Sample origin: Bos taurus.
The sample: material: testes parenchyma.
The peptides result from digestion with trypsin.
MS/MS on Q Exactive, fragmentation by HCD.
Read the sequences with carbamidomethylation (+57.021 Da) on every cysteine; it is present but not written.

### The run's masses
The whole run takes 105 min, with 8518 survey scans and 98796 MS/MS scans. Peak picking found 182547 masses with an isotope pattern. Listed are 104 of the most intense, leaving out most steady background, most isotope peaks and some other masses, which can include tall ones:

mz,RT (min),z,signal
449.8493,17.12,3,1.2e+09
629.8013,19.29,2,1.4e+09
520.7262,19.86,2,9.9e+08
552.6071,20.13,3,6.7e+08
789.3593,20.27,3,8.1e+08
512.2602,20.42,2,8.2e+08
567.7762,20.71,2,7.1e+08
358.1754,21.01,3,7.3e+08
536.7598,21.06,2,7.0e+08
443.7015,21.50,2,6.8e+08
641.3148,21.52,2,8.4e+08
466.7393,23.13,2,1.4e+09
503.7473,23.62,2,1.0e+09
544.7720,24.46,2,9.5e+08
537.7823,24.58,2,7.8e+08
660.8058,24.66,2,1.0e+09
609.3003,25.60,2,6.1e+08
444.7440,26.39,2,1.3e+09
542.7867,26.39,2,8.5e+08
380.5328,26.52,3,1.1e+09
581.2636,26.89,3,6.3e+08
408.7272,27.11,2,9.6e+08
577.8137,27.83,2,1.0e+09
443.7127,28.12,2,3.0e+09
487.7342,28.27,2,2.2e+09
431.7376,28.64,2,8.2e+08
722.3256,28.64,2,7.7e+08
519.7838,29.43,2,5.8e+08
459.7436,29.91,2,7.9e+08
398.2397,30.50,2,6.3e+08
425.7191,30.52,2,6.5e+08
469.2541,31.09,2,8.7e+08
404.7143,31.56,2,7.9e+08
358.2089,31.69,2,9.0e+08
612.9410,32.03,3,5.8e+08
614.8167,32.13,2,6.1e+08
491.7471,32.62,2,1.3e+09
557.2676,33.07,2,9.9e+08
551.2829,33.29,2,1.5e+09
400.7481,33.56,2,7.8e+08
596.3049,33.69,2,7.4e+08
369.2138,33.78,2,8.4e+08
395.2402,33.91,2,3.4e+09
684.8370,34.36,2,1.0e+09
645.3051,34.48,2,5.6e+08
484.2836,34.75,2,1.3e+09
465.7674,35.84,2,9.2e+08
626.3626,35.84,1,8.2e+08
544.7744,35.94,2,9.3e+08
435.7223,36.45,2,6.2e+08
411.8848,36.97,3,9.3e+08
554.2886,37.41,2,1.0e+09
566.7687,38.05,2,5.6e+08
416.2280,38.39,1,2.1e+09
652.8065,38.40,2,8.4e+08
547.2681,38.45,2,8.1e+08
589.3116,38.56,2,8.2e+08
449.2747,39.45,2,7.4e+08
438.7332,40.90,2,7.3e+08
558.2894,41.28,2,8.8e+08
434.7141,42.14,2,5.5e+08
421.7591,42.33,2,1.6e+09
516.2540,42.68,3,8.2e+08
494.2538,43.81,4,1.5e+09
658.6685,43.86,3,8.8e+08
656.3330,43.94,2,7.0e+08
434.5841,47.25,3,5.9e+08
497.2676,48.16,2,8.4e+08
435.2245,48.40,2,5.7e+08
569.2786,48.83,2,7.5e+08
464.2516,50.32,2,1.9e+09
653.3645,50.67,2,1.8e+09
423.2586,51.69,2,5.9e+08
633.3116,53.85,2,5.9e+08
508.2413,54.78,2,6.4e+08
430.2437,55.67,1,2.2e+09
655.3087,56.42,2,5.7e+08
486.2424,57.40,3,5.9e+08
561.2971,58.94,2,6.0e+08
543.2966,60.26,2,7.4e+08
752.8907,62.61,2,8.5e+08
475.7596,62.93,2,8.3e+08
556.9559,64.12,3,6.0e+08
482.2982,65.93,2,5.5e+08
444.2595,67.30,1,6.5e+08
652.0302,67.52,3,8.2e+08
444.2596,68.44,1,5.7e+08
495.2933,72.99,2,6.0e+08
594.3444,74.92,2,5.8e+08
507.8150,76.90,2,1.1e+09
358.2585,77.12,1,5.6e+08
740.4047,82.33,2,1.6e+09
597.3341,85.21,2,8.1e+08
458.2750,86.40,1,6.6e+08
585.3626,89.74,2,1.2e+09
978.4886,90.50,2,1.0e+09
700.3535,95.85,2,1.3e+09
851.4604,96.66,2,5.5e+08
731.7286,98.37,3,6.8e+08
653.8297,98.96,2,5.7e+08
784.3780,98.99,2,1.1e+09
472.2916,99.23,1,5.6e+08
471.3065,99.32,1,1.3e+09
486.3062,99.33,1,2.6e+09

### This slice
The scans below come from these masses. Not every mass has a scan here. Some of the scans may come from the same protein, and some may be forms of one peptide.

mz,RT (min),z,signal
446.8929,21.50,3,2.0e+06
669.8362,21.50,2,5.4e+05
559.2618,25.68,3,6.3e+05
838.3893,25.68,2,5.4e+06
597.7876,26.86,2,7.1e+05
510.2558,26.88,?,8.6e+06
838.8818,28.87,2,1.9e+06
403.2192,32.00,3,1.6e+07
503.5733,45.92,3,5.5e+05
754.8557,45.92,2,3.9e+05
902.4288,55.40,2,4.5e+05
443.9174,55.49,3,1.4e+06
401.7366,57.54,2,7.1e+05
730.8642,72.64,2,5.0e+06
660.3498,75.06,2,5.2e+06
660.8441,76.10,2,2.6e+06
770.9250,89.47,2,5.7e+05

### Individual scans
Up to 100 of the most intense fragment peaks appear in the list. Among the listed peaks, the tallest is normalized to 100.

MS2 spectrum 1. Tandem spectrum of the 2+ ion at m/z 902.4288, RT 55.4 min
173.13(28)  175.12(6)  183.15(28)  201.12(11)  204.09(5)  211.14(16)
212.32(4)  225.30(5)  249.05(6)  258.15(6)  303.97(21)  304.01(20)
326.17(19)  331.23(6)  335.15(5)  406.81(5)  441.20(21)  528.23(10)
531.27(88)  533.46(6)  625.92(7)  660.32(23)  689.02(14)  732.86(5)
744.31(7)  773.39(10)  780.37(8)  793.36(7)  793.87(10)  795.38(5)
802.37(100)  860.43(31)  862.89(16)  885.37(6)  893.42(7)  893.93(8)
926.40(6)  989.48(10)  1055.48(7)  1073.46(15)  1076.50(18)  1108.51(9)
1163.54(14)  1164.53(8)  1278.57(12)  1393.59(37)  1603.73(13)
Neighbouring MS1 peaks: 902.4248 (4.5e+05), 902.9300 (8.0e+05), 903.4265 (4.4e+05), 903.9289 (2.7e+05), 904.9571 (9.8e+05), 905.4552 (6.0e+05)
Ion assignments: 802.37 y14++, 531.27 y4, 1393.59 y12, 860.43 y7, 183.15 internal PI-CO, 173.13 a2, 660.32 y5, 441.20 internal PIDD, 326.17 internal PID, 1076.50 y9, 211.14 internal PI, 1163.54 y10, 1603.73 y14, 1278.57 y11, 201.12 b2, 793.87 y14-H2O++ isotope, 528.23 internal PIDDS, 773.39 y6, 989.48 y8, 893.42 p-H2O++, 793.36 y14-H2O++, 175.12 y1, 926.40 b9-H2O, 335.15 y2
Assignment: TVPIDDSSESLEPVCR (confidence 0.99)

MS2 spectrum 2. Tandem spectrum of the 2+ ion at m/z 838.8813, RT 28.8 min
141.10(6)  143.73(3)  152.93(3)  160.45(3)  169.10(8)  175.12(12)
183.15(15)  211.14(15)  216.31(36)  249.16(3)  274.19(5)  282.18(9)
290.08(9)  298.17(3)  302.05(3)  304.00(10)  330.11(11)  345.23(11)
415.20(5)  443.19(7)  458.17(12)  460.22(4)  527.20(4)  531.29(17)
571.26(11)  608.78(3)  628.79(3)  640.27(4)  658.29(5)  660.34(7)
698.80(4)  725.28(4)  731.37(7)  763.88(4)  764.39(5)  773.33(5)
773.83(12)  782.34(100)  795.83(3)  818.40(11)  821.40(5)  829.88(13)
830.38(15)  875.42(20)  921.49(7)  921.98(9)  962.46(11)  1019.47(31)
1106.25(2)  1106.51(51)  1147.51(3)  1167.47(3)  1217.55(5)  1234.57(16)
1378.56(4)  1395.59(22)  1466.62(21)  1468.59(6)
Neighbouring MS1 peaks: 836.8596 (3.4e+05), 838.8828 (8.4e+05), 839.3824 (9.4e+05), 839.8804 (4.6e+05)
Ion assignments: 782.34 y16++, 1106.51 y12, 1019.47 y11, 1395.59 y14, 1466.62 y15, 875.42 y9, 531.29 y5, 830.38 p-NH3++, 211.14 b2, 183.15 a2, 829.88 p-H2O++, 458.17 internal PACQ(+0.98), 773.83 y16-NH3++, 175.12 y1, 818.40 y8, 345.23 y3, 571.26 b5, 962.46 y10, 282.18 b3, 169.10 internal PA, 731.37 y7, 660.34 y6, 141.10 internal PA-CO, 1217.55 y13-H2O, 773.33 y16-H2O++, 274.19 y2, 658.29 b6, 1378.56 y14-NH3, 640.27 b6-H2O
Assignment: IPACQ(+0.98)SGSGSAEGEAVR (confidence 0.98)

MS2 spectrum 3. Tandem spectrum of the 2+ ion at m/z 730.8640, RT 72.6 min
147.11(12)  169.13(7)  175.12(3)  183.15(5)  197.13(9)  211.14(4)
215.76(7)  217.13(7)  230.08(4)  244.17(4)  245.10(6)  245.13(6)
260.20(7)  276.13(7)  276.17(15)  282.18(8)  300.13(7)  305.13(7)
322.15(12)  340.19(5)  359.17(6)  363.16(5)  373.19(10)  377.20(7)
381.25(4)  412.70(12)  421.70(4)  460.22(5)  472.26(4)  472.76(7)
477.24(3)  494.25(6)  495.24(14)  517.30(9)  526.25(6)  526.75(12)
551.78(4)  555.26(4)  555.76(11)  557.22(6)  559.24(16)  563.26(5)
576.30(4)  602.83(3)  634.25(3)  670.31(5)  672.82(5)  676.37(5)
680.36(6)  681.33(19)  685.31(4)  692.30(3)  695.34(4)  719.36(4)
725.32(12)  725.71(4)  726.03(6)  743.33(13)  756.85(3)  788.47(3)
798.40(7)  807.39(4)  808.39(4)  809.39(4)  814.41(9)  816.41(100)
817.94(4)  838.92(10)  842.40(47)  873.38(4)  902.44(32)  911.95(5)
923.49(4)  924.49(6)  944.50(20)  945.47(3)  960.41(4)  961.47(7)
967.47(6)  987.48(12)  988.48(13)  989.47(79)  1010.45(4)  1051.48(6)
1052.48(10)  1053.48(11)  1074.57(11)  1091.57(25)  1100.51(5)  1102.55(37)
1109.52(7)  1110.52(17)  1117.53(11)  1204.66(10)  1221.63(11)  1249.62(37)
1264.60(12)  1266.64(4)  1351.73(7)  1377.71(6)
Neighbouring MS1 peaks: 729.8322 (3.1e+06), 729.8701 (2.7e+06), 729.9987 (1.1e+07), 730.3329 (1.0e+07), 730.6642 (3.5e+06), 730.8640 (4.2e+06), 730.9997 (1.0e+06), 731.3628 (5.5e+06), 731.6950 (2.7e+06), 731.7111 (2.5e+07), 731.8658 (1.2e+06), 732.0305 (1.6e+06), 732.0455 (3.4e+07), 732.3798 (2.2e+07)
Ion assignments: 989.47 y9, 902.44 y8, 681.33 y12++, 495.24 y9++, 1264.60 y11, 1117.53 y10, 373.19 internal PFQ, 197.13 b2, 169.13 a2, 377.20 y3, 363.16 internal FQS, 340.19 internal PLE, 1100.51 y10-NH3, 460.22 internal PFQS, 672.82 y12-NH3++, 563.26 y5, 472.26 b4, 175.12 y1, 692.30 y6
Assignment: VPFQSPLEADMAR (confidence 0.99)
Probably mixed in: RSDAEPSVFLFKPSDEQLK, 3+, precursor 731.71. Ions: 147.11 y1, 260.20 y2, 359.17 b3, 517.30 y4, 559.24 b5, 719.36 y6, 743.33 b7, 816.41 y7, 842.40 b8, 944.50 y8, 1091.57 y9, 1102.55 b10, 1204.66 y10, 1249.62 b11, 1351.73 y11, 1377.71 b12

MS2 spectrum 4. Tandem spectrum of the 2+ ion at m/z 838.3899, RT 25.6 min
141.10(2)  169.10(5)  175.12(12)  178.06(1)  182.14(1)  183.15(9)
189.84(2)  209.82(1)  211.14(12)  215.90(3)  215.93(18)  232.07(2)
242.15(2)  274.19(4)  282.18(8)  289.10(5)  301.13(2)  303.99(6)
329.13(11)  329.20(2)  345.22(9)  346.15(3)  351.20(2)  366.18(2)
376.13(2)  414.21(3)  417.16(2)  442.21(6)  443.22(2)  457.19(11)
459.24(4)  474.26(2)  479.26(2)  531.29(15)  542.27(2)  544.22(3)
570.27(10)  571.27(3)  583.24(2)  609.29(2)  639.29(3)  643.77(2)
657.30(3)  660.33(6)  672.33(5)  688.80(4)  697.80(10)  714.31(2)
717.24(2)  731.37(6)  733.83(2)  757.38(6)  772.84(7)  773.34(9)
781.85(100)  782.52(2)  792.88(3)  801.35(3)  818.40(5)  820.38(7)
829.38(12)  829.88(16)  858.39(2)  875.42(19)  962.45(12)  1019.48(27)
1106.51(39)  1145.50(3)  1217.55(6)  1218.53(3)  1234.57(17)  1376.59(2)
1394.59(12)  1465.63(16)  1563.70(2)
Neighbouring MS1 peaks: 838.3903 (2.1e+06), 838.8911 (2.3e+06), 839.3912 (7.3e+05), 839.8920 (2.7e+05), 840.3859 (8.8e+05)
Against scan 2, this peptide measures about 0.98 Da lighter. Recurring here: scan 2's y5, y6, y7, y8, y9, y10, y11 and y12. Moved by the same mass, divided by the ion's charge: scan 2's b5 to 570.27, b6 to 657.30, y14 to 1394.59, y15 to 1465.63, y16++ to 781.85.
Ion assignments: 781.85 y16++, 1106.51 y12, 1019.48 y11, 875.42 y9, 1234.57 y13, 829.88 p-NH3++, 1465.63 y15, 531.29 y5, 175.12 y1, 1394.59 y14, 962.45 y10, 829.38 p-H2O++, 211.14 b2, 457.19 internal PACQ, 329.13 internal PAC, 697.80 y14++, 570.27 b5, 183.15 a2, 773.34 y16-NH3++, 345.22 y3, 282.18 b3, 772.84 y16-H2O++, 660.33 y6, 442.21 b4, 1217.55 y13-NH3, 731.37 y7, 818.40 y8, 289.10 internal CQ, 169.10 internal PA, 688.80 y14-H2O++, 274.19 y2, 544.22 internal PACQS, 414.21 a4, 1145.50 b12, 801.35 b8, 657.30 b6, 639.29 b6-H2O, 141.10 internal PA-CO, 1376.59 y14-H2O, 376.13 internal CQS, 232.07 internal AC, 542.27 a5, 474.26 y4
Assignment: IPACQSGSGSAEGEAVR (confidence 0.99)

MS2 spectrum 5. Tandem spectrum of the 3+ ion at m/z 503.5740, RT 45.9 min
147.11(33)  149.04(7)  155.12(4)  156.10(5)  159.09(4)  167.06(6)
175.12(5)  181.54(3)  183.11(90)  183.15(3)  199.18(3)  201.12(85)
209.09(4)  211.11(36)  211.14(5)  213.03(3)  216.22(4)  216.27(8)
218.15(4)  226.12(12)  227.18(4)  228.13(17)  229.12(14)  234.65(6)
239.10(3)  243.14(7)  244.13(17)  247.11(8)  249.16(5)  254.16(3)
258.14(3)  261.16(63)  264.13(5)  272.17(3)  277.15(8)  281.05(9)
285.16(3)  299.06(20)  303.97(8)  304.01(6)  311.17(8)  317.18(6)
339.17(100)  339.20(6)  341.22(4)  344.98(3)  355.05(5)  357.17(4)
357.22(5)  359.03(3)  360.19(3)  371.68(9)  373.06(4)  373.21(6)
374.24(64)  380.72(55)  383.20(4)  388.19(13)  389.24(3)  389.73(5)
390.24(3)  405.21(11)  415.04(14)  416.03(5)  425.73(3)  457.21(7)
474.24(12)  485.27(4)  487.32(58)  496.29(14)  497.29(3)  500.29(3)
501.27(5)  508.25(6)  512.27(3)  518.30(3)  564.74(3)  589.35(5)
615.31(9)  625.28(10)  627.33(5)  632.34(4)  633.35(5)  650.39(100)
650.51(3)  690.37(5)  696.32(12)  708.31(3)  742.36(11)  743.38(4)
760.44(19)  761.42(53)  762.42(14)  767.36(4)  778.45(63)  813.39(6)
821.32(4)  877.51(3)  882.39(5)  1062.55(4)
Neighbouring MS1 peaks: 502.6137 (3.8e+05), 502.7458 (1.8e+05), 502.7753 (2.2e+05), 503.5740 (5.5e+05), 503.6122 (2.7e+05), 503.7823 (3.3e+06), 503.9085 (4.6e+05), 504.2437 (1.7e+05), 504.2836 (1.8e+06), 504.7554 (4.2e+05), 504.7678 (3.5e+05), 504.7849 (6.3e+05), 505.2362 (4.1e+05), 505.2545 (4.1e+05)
Ion assignments: 201.12 y2-NH3, 147.11 y1, 496.29 b4, 696.32 y6, 742.36 b6, 625.28 y5, 371.68 b6++, 813.39 b7, 882.39 y8, 627.33 b5, 383.20 b3, 218.15 y2, 767.36 y7, 564.74 b10++, 254.16 b2
Assignment: PREIMDAAEDYAK (confidence 0.99)

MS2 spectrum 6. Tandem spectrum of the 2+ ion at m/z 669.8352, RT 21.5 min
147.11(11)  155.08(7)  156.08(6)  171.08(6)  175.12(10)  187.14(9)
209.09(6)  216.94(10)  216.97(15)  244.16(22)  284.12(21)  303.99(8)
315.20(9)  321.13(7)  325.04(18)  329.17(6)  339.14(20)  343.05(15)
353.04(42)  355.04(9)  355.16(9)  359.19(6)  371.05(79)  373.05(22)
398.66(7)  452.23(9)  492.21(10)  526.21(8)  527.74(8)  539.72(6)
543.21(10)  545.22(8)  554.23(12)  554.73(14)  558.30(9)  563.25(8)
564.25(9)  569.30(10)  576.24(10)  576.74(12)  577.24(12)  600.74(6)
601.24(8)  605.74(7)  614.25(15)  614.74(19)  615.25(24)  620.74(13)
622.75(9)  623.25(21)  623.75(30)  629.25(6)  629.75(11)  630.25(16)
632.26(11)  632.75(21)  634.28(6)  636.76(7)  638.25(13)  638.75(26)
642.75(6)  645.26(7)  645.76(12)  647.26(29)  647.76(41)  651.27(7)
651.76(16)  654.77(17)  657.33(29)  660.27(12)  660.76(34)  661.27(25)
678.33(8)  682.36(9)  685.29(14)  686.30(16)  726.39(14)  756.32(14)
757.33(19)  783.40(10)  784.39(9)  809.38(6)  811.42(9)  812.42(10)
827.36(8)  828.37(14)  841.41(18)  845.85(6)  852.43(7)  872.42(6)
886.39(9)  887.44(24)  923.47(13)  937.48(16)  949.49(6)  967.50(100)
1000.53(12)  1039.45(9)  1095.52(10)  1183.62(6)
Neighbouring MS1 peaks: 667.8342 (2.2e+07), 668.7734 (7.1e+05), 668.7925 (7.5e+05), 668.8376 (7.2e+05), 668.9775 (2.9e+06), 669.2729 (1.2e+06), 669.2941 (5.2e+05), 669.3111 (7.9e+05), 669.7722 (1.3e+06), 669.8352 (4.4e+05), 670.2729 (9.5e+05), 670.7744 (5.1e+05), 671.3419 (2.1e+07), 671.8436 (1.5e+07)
Ion assignments: 887.44 y8, 244.16 y2, 339.14 b3, 1000.53 y9, 147.11 y1, 569.30 y10++, 1095.52 b10, 783.40 y7-NH3, 315.20 y3, 452.23 b4, 321.13 b3-H2O
Assignment: SNHISQEEVAPK (confidence 0.90)

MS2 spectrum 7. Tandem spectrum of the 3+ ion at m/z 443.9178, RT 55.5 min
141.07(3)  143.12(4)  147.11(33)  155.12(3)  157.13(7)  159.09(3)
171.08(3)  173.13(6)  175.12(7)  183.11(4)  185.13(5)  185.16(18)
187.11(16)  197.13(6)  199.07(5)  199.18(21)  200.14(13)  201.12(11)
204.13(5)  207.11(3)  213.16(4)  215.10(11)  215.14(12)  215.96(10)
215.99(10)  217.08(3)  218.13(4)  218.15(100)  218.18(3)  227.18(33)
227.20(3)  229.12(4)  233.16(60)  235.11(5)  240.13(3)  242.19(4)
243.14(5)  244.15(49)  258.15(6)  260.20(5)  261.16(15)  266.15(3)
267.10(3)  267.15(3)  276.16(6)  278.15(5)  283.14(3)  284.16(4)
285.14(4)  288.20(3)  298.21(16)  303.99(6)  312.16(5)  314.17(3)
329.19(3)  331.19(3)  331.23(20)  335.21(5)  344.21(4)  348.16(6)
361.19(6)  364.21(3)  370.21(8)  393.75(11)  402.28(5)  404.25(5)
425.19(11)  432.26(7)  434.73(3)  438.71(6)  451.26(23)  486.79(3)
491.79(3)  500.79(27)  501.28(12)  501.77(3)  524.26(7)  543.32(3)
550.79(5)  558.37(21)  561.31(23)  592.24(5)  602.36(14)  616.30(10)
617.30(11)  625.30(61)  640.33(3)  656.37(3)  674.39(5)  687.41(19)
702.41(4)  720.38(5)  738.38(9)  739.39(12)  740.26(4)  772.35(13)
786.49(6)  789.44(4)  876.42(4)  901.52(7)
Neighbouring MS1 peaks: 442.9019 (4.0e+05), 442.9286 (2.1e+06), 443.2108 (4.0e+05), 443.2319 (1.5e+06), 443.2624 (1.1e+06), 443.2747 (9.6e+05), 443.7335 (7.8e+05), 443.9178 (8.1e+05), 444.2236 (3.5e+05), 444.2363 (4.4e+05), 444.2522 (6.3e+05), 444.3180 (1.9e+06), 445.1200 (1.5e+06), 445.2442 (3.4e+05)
Ion assignments: 147.11 y1, 500.79 y9++, 451.26 y8++, 558.37 y5, 687.41 y6, 393.75 y7++, 901.52 y8, 786.49 y7, 402.28 y3, 199.07 b2-H2O, 312.16 b3-H2O, 335.21 y6-H2O++, 344.21 y6++, 491.79 y9-H2O++, 217.08 b2
Assignment: ESIVDVEGVVRK (confidence 0.99)

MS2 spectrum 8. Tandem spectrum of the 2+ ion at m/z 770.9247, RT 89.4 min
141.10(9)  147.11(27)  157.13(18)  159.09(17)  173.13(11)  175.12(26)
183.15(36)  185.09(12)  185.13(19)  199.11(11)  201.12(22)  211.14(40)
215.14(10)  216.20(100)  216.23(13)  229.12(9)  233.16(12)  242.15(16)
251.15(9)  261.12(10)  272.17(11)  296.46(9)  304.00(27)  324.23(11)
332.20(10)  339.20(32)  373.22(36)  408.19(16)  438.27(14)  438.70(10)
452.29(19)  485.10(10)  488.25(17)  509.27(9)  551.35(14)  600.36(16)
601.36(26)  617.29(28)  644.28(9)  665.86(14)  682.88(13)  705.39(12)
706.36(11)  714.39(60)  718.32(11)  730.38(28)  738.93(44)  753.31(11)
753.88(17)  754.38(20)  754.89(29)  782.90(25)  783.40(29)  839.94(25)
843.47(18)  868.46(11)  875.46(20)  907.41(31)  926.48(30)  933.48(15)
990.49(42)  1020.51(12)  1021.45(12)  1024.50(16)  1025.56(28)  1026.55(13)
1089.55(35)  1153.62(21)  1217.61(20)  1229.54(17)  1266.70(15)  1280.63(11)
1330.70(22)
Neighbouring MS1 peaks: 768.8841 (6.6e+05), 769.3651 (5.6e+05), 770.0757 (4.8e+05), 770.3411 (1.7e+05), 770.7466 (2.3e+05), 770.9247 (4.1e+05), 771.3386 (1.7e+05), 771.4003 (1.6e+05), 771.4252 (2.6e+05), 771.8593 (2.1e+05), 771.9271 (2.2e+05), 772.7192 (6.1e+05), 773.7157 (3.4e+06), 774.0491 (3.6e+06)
Ion assignments: 714.39 y12++, 990.49 y8, 211.14 b2, 183.15 a2, 373.22 y3, 1089.55 y9, 339.20 internal PLQ, 1025.56 y9-CH4SO, 730.38 y6, 617.29 y5, 175.12 y1, 1330.70 y11, 1153.62 y10-CH4SO, 1217.61 y10, 452.29 b4, 843.47 y7, 488.25 y4, 1266.70 y11-CH4SO, 438.27 internal PLQV, 665.86 y11++, 551.35 b5, 705.39 y12-H2O++, 324.23 b3, 272.17 y2
Assignment: LPLQVM(+15.99)LLEDTPR (confidence 0.99)

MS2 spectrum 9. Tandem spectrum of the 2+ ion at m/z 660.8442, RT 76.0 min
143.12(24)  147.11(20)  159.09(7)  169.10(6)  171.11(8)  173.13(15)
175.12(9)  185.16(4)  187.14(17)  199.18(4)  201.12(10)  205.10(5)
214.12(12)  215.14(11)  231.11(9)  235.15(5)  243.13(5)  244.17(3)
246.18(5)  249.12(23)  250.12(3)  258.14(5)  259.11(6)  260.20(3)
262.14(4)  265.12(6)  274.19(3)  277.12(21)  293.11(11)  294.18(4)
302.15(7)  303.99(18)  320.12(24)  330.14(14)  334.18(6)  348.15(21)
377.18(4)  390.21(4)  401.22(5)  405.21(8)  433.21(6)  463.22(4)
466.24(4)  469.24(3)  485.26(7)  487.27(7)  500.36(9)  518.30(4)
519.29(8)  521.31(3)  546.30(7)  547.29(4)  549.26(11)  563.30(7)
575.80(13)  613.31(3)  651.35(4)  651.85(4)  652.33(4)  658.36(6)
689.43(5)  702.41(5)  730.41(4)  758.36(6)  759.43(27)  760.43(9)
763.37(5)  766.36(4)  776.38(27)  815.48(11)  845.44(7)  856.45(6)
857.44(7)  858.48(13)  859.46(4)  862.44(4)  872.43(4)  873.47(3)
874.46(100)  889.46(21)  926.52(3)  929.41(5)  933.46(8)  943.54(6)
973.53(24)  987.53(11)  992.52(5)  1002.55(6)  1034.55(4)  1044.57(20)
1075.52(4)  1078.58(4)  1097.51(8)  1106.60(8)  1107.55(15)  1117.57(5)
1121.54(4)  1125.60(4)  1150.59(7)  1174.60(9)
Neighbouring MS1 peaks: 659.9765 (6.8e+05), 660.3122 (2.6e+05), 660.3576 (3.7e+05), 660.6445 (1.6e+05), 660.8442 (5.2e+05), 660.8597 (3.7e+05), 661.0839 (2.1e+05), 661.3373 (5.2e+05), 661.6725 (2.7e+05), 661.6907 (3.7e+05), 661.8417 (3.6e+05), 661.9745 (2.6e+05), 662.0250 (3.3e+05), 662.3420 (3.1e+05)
Ion assignments: 874.46 y8, 759.43 y7, 973.53 y9, 249.12 a2, 277.12 b2, 348.15 b3, 1044.57 y10, 330.14 b3-H2O, 175.12 y1, 1174.60 y11-NH3, 500.36 y4, 857.44 y8-NH3, 487.27 y9++, 259.11 b2-H2O, 433.21 internal FAVN(+0.98), 856.45 y8-H2O, 702.41 y6, 652.33 p-NH3++, 274.19 y2
Assignment: EFAVN(+0.98)GSDLLVR (confidence 0.99)

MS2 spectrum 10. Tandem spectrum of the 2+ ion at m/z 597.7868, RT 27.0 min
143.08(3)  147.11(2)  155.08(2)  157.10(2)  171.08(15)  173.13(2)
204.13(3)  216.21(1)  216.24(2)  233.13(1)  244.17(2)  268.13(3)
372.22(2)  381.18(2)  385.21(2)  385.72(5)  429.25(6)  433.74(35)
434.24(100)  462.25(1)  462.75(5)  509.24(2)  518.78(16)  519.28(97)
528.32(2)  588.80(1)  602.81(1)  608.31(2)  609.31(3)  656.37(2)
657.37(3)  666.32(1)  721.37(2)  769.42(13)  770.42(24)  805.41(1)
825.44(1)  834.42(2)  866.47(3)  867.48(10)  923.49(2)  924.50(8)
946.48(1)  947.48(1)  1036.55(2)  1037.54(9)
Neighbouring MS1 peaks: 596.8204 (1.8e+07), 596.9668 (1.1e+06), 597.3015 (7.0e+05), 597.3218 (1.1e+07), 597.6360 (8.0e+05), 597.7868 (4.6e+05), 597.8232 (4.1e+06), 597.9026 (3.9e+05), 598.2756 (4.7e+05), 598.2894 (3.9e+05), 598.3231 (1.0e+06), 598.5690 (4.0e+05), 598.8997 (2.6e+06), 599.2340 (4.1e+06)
Ion assignments: 147.11 y1, 233.13 a2, 805.41 y7
Assignment: M(+15.99)IESITDNQK (confidence 0.60) / none of these (confidence 0.40)

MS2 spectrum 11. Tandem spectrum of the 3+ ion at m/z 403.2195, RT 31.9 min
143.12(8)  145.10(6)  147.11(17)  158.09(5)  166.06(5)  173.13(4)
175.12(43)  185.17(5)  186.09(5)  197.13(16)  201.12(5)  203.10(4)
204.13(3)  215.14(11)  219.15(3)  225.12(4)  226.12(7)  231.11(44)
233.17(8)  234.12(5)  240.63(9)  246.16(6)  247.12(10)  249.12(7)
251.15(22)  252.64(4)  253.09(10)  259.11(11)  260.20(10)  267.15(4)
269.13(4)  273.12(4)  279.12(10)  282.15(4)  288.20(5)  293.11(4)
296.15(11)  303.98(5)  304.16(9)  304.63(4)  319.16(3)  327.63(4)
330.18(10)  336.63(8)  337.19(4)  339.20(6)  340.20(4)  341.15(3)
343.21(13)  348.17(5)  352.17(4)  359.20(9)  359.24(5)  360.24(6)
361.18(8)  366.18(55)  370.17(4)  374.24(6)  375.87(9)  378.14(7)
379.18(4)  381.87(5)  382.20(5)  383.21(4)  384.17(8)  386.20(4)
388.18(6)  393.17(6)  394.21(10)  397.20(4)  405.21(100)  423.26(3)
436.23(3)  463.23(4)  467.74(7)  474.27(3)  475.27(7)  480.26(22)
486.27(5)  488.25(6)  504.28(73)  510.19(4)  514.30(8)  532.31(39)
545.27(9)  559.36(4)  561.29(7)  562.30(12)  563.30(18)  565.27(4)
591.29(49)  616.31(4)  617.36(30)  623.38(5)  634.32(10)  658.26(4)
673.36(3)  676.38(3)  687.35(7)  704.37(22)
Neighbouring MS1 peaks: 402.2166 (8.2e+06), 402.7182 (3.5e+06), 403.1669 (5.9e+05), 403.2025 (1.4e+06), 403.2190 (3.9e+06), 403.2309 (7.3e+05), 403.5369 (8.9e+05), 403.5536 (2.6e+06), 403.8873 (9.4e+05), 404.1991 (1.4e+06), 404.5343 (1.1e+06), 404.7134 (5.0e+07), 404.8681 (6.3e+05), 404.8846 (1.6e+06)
Ion assignments: 405.21 y3, 504.28 y4, 366.18 b3, 591.29 b5, 175.12 y1, 617.36 y5, 251.15 b2, 704.37 b6, 296.15 b5++, 253.09 internal HD, 304.16 y2, 226.12 internal PQ, 687.35 b6-NH3, 339.20 internal PQL, 388.18 y3-NH3, 158.09 y1-NH3, 486.27 y4-H2O, 201.12 internal VT, 348.17 b3-H2O, 252.64 y4++, 173.13 internal VT-CO, 463.23 b4, 341.15 internal DPQ, 676.38 a6
Assignment: IHDPQLVTER (confidence 0.99)

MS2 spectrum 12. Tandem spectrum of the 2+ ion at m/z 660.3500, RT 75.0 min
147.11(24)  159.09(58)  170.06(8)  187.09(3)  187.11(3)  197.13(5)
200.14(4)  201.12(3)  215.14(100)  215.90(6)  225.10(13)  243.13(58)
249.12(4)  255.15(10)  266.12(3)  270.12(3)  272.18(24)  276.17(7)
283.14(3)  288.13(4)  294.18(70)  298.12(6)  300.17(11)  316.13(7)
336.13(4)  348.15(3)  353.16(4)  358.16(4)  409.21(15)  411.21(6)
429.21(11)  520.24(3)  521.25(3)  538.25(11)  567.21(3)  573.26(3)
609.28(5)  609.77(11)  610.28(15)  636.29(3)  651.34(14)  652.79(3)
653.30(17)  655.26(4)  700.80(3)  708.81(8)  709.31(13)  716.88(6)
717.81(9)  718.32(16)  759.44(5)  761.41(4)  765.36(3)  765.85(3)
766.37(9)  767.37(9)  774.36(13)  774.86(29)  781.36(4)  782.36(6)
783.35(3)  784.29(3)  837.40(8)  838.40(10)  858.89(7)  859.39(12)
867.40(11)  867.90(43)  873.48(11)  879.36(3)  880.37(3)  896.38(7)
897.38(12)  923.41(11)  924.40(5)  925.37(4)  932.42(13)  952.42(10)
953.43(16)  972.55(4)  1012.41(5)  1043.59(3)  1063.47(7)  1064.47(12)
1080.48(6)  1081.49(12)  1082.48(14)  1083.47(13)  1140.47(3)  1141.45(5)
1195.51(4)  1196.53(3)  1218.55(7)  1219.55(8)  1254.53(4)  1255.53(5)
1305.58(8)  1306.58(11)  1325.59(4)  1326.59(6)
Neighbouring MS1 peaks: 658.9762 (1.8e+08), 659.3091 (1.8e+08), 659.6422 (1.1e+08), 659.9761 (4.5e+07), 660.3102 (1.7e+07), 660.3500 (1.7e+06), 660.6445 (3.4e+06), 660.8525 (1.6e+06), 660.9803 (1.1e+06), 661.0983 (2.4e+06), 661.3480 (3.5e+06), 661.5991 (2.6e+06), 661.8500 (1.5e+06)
Compared with scan 9, the neutral mass is about 0.99 Da lighter. Shared peaks include scan 9's b3 and y7. Shifted by that mass: scan 9's y8 to 873.48, y9 to 972.55, y10 to 1043.59.
Ion assignments: 429.21 b4-H2O, 873.48 y8, 759.44 y7, 972.55 y9, 249.12 a2, 1043.59 y10, 348.15 b3
Assignment: EFAVNGSDLLVR (confidence 0.90)
Probably mixed in: IEWLESHQDADIEDFK, 3+, precursor 658.97. Ions: 147.11 y1, 243.13 b2, 294.18 y2, 409.21 y3, 538.25 y4, 651.34 y5, 766.37 y6, 837.40 y7, 952.42 y8

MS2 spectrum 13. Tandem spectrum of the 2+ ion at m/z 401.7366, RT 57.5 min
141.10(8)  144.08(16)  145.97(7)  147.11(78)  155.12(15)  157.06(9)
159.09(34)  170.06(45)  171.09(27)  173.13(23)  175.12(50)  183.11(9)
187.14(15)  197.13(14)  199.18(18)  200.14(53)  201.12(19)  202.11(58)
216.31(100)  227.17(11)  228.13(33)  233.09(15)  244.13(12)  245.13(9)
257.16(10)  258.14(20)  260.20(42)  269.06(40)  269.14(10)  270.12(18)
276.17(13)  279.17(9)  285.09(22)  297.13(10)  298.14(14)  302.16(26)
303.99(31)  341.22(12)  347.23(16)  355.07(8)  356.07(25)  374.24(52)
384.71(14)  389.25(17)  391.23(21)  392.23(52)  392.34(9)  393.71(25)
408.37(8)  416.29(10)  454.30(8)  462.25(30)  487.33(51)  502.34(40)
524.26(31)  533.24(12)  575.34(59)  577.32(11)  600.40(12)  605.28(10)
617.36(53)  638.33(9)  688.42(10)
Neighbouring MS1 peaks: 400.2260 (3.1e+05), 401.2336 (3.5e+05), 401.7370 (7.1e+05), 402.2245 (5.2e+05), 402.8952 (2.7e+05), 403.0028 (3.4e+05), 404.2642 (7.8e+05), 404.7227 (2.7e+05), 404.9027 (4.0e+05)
Ion assignments: 147.11 y1, 575.34 y5, 200.14 a2, 260.20 y2, 228.13 b2, 462.25 y4, 347.23 y3, 341.22 b3, 688.42 y6, 279.17 y5-H2O++
Assignment: NLIDSLK (confidence 0.70) / NLLDSIK (confidence 0.25)
The I/L forms fit the peaks equally well.

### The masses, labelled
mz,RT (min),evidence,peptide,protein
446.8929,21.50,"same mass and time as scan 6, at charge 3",SNHISQEEVAPK,USP16
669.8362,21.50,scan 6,SNHISQEEVAPK,USP16
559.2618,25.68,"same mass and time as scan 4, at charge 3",IPACQSGSGSAEGEAVR,L antigen family member 3 (A0AAA9TRN2)
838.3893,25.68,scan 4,IPACQSGSGSAEGEAVR,L antigen family member 3 (A0AAA9TRN2)
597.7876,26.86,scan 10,M(+15.99)IESITDNQK (uncertain),"USP16, if the peptide is right"
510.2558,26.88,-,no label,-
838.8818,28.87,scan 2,IPACQ(+0.98)SGSGSAEGEAVR,L antigen family member 3 (A0AAA9TRN2)
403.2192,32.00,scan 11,IHDPQLVTER,DARS1
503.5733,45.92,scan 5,PREIMDAAEDYAK,DARS1
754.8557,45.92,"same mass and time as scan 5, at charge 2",PREIMDAAEDYAK,DARS1
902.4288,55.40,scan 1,TVPIDDSSESLEPVCR,USP16
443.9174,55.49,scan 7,ESIVDVEGVVRK,DARS1
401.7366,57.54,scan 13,NLIDSLK (I or L uncertain),CD9
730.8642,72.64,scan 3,VPFQSPLEADMAR,L antigen family member 3 (A0AAA9TRN2)
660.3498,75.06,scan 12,EFAVNGSDLLVR,L antigen family member 3 (A0AAA9TRN2)
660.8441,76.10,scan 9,EFAVN(+0.98)GSDLLVR,L antigen family member 3 (A0AAA9TRN2)
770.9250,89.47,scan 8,LPLQVM(+15.99)LLEDTPR,C23H6orf89

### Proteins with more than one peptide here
- Scans 1 and 6: 2 peptides of Ubiquitin carboxyl-terminal hydrolase 16 (USP16, Q08DA3). These scans cover residues 10-25 and 494-505 of its 826 residues. Scan 10 may belong here too.
- Scans 2, 3, 4, 9 and 12: 3 peptides of L antigen family member 3 (A0AAA9TRN2). These scans cover residues 22-38, 91-103 and 120-131 of its 170 residues.
- Scans 5, 7 and 11: 3 peptides of Aspartate--tRNA ligase, cytoplasmic (DARS1, Q3SYZ4). These scans cover residues 14-26, 111-122 and 432-441 of its 501 residues.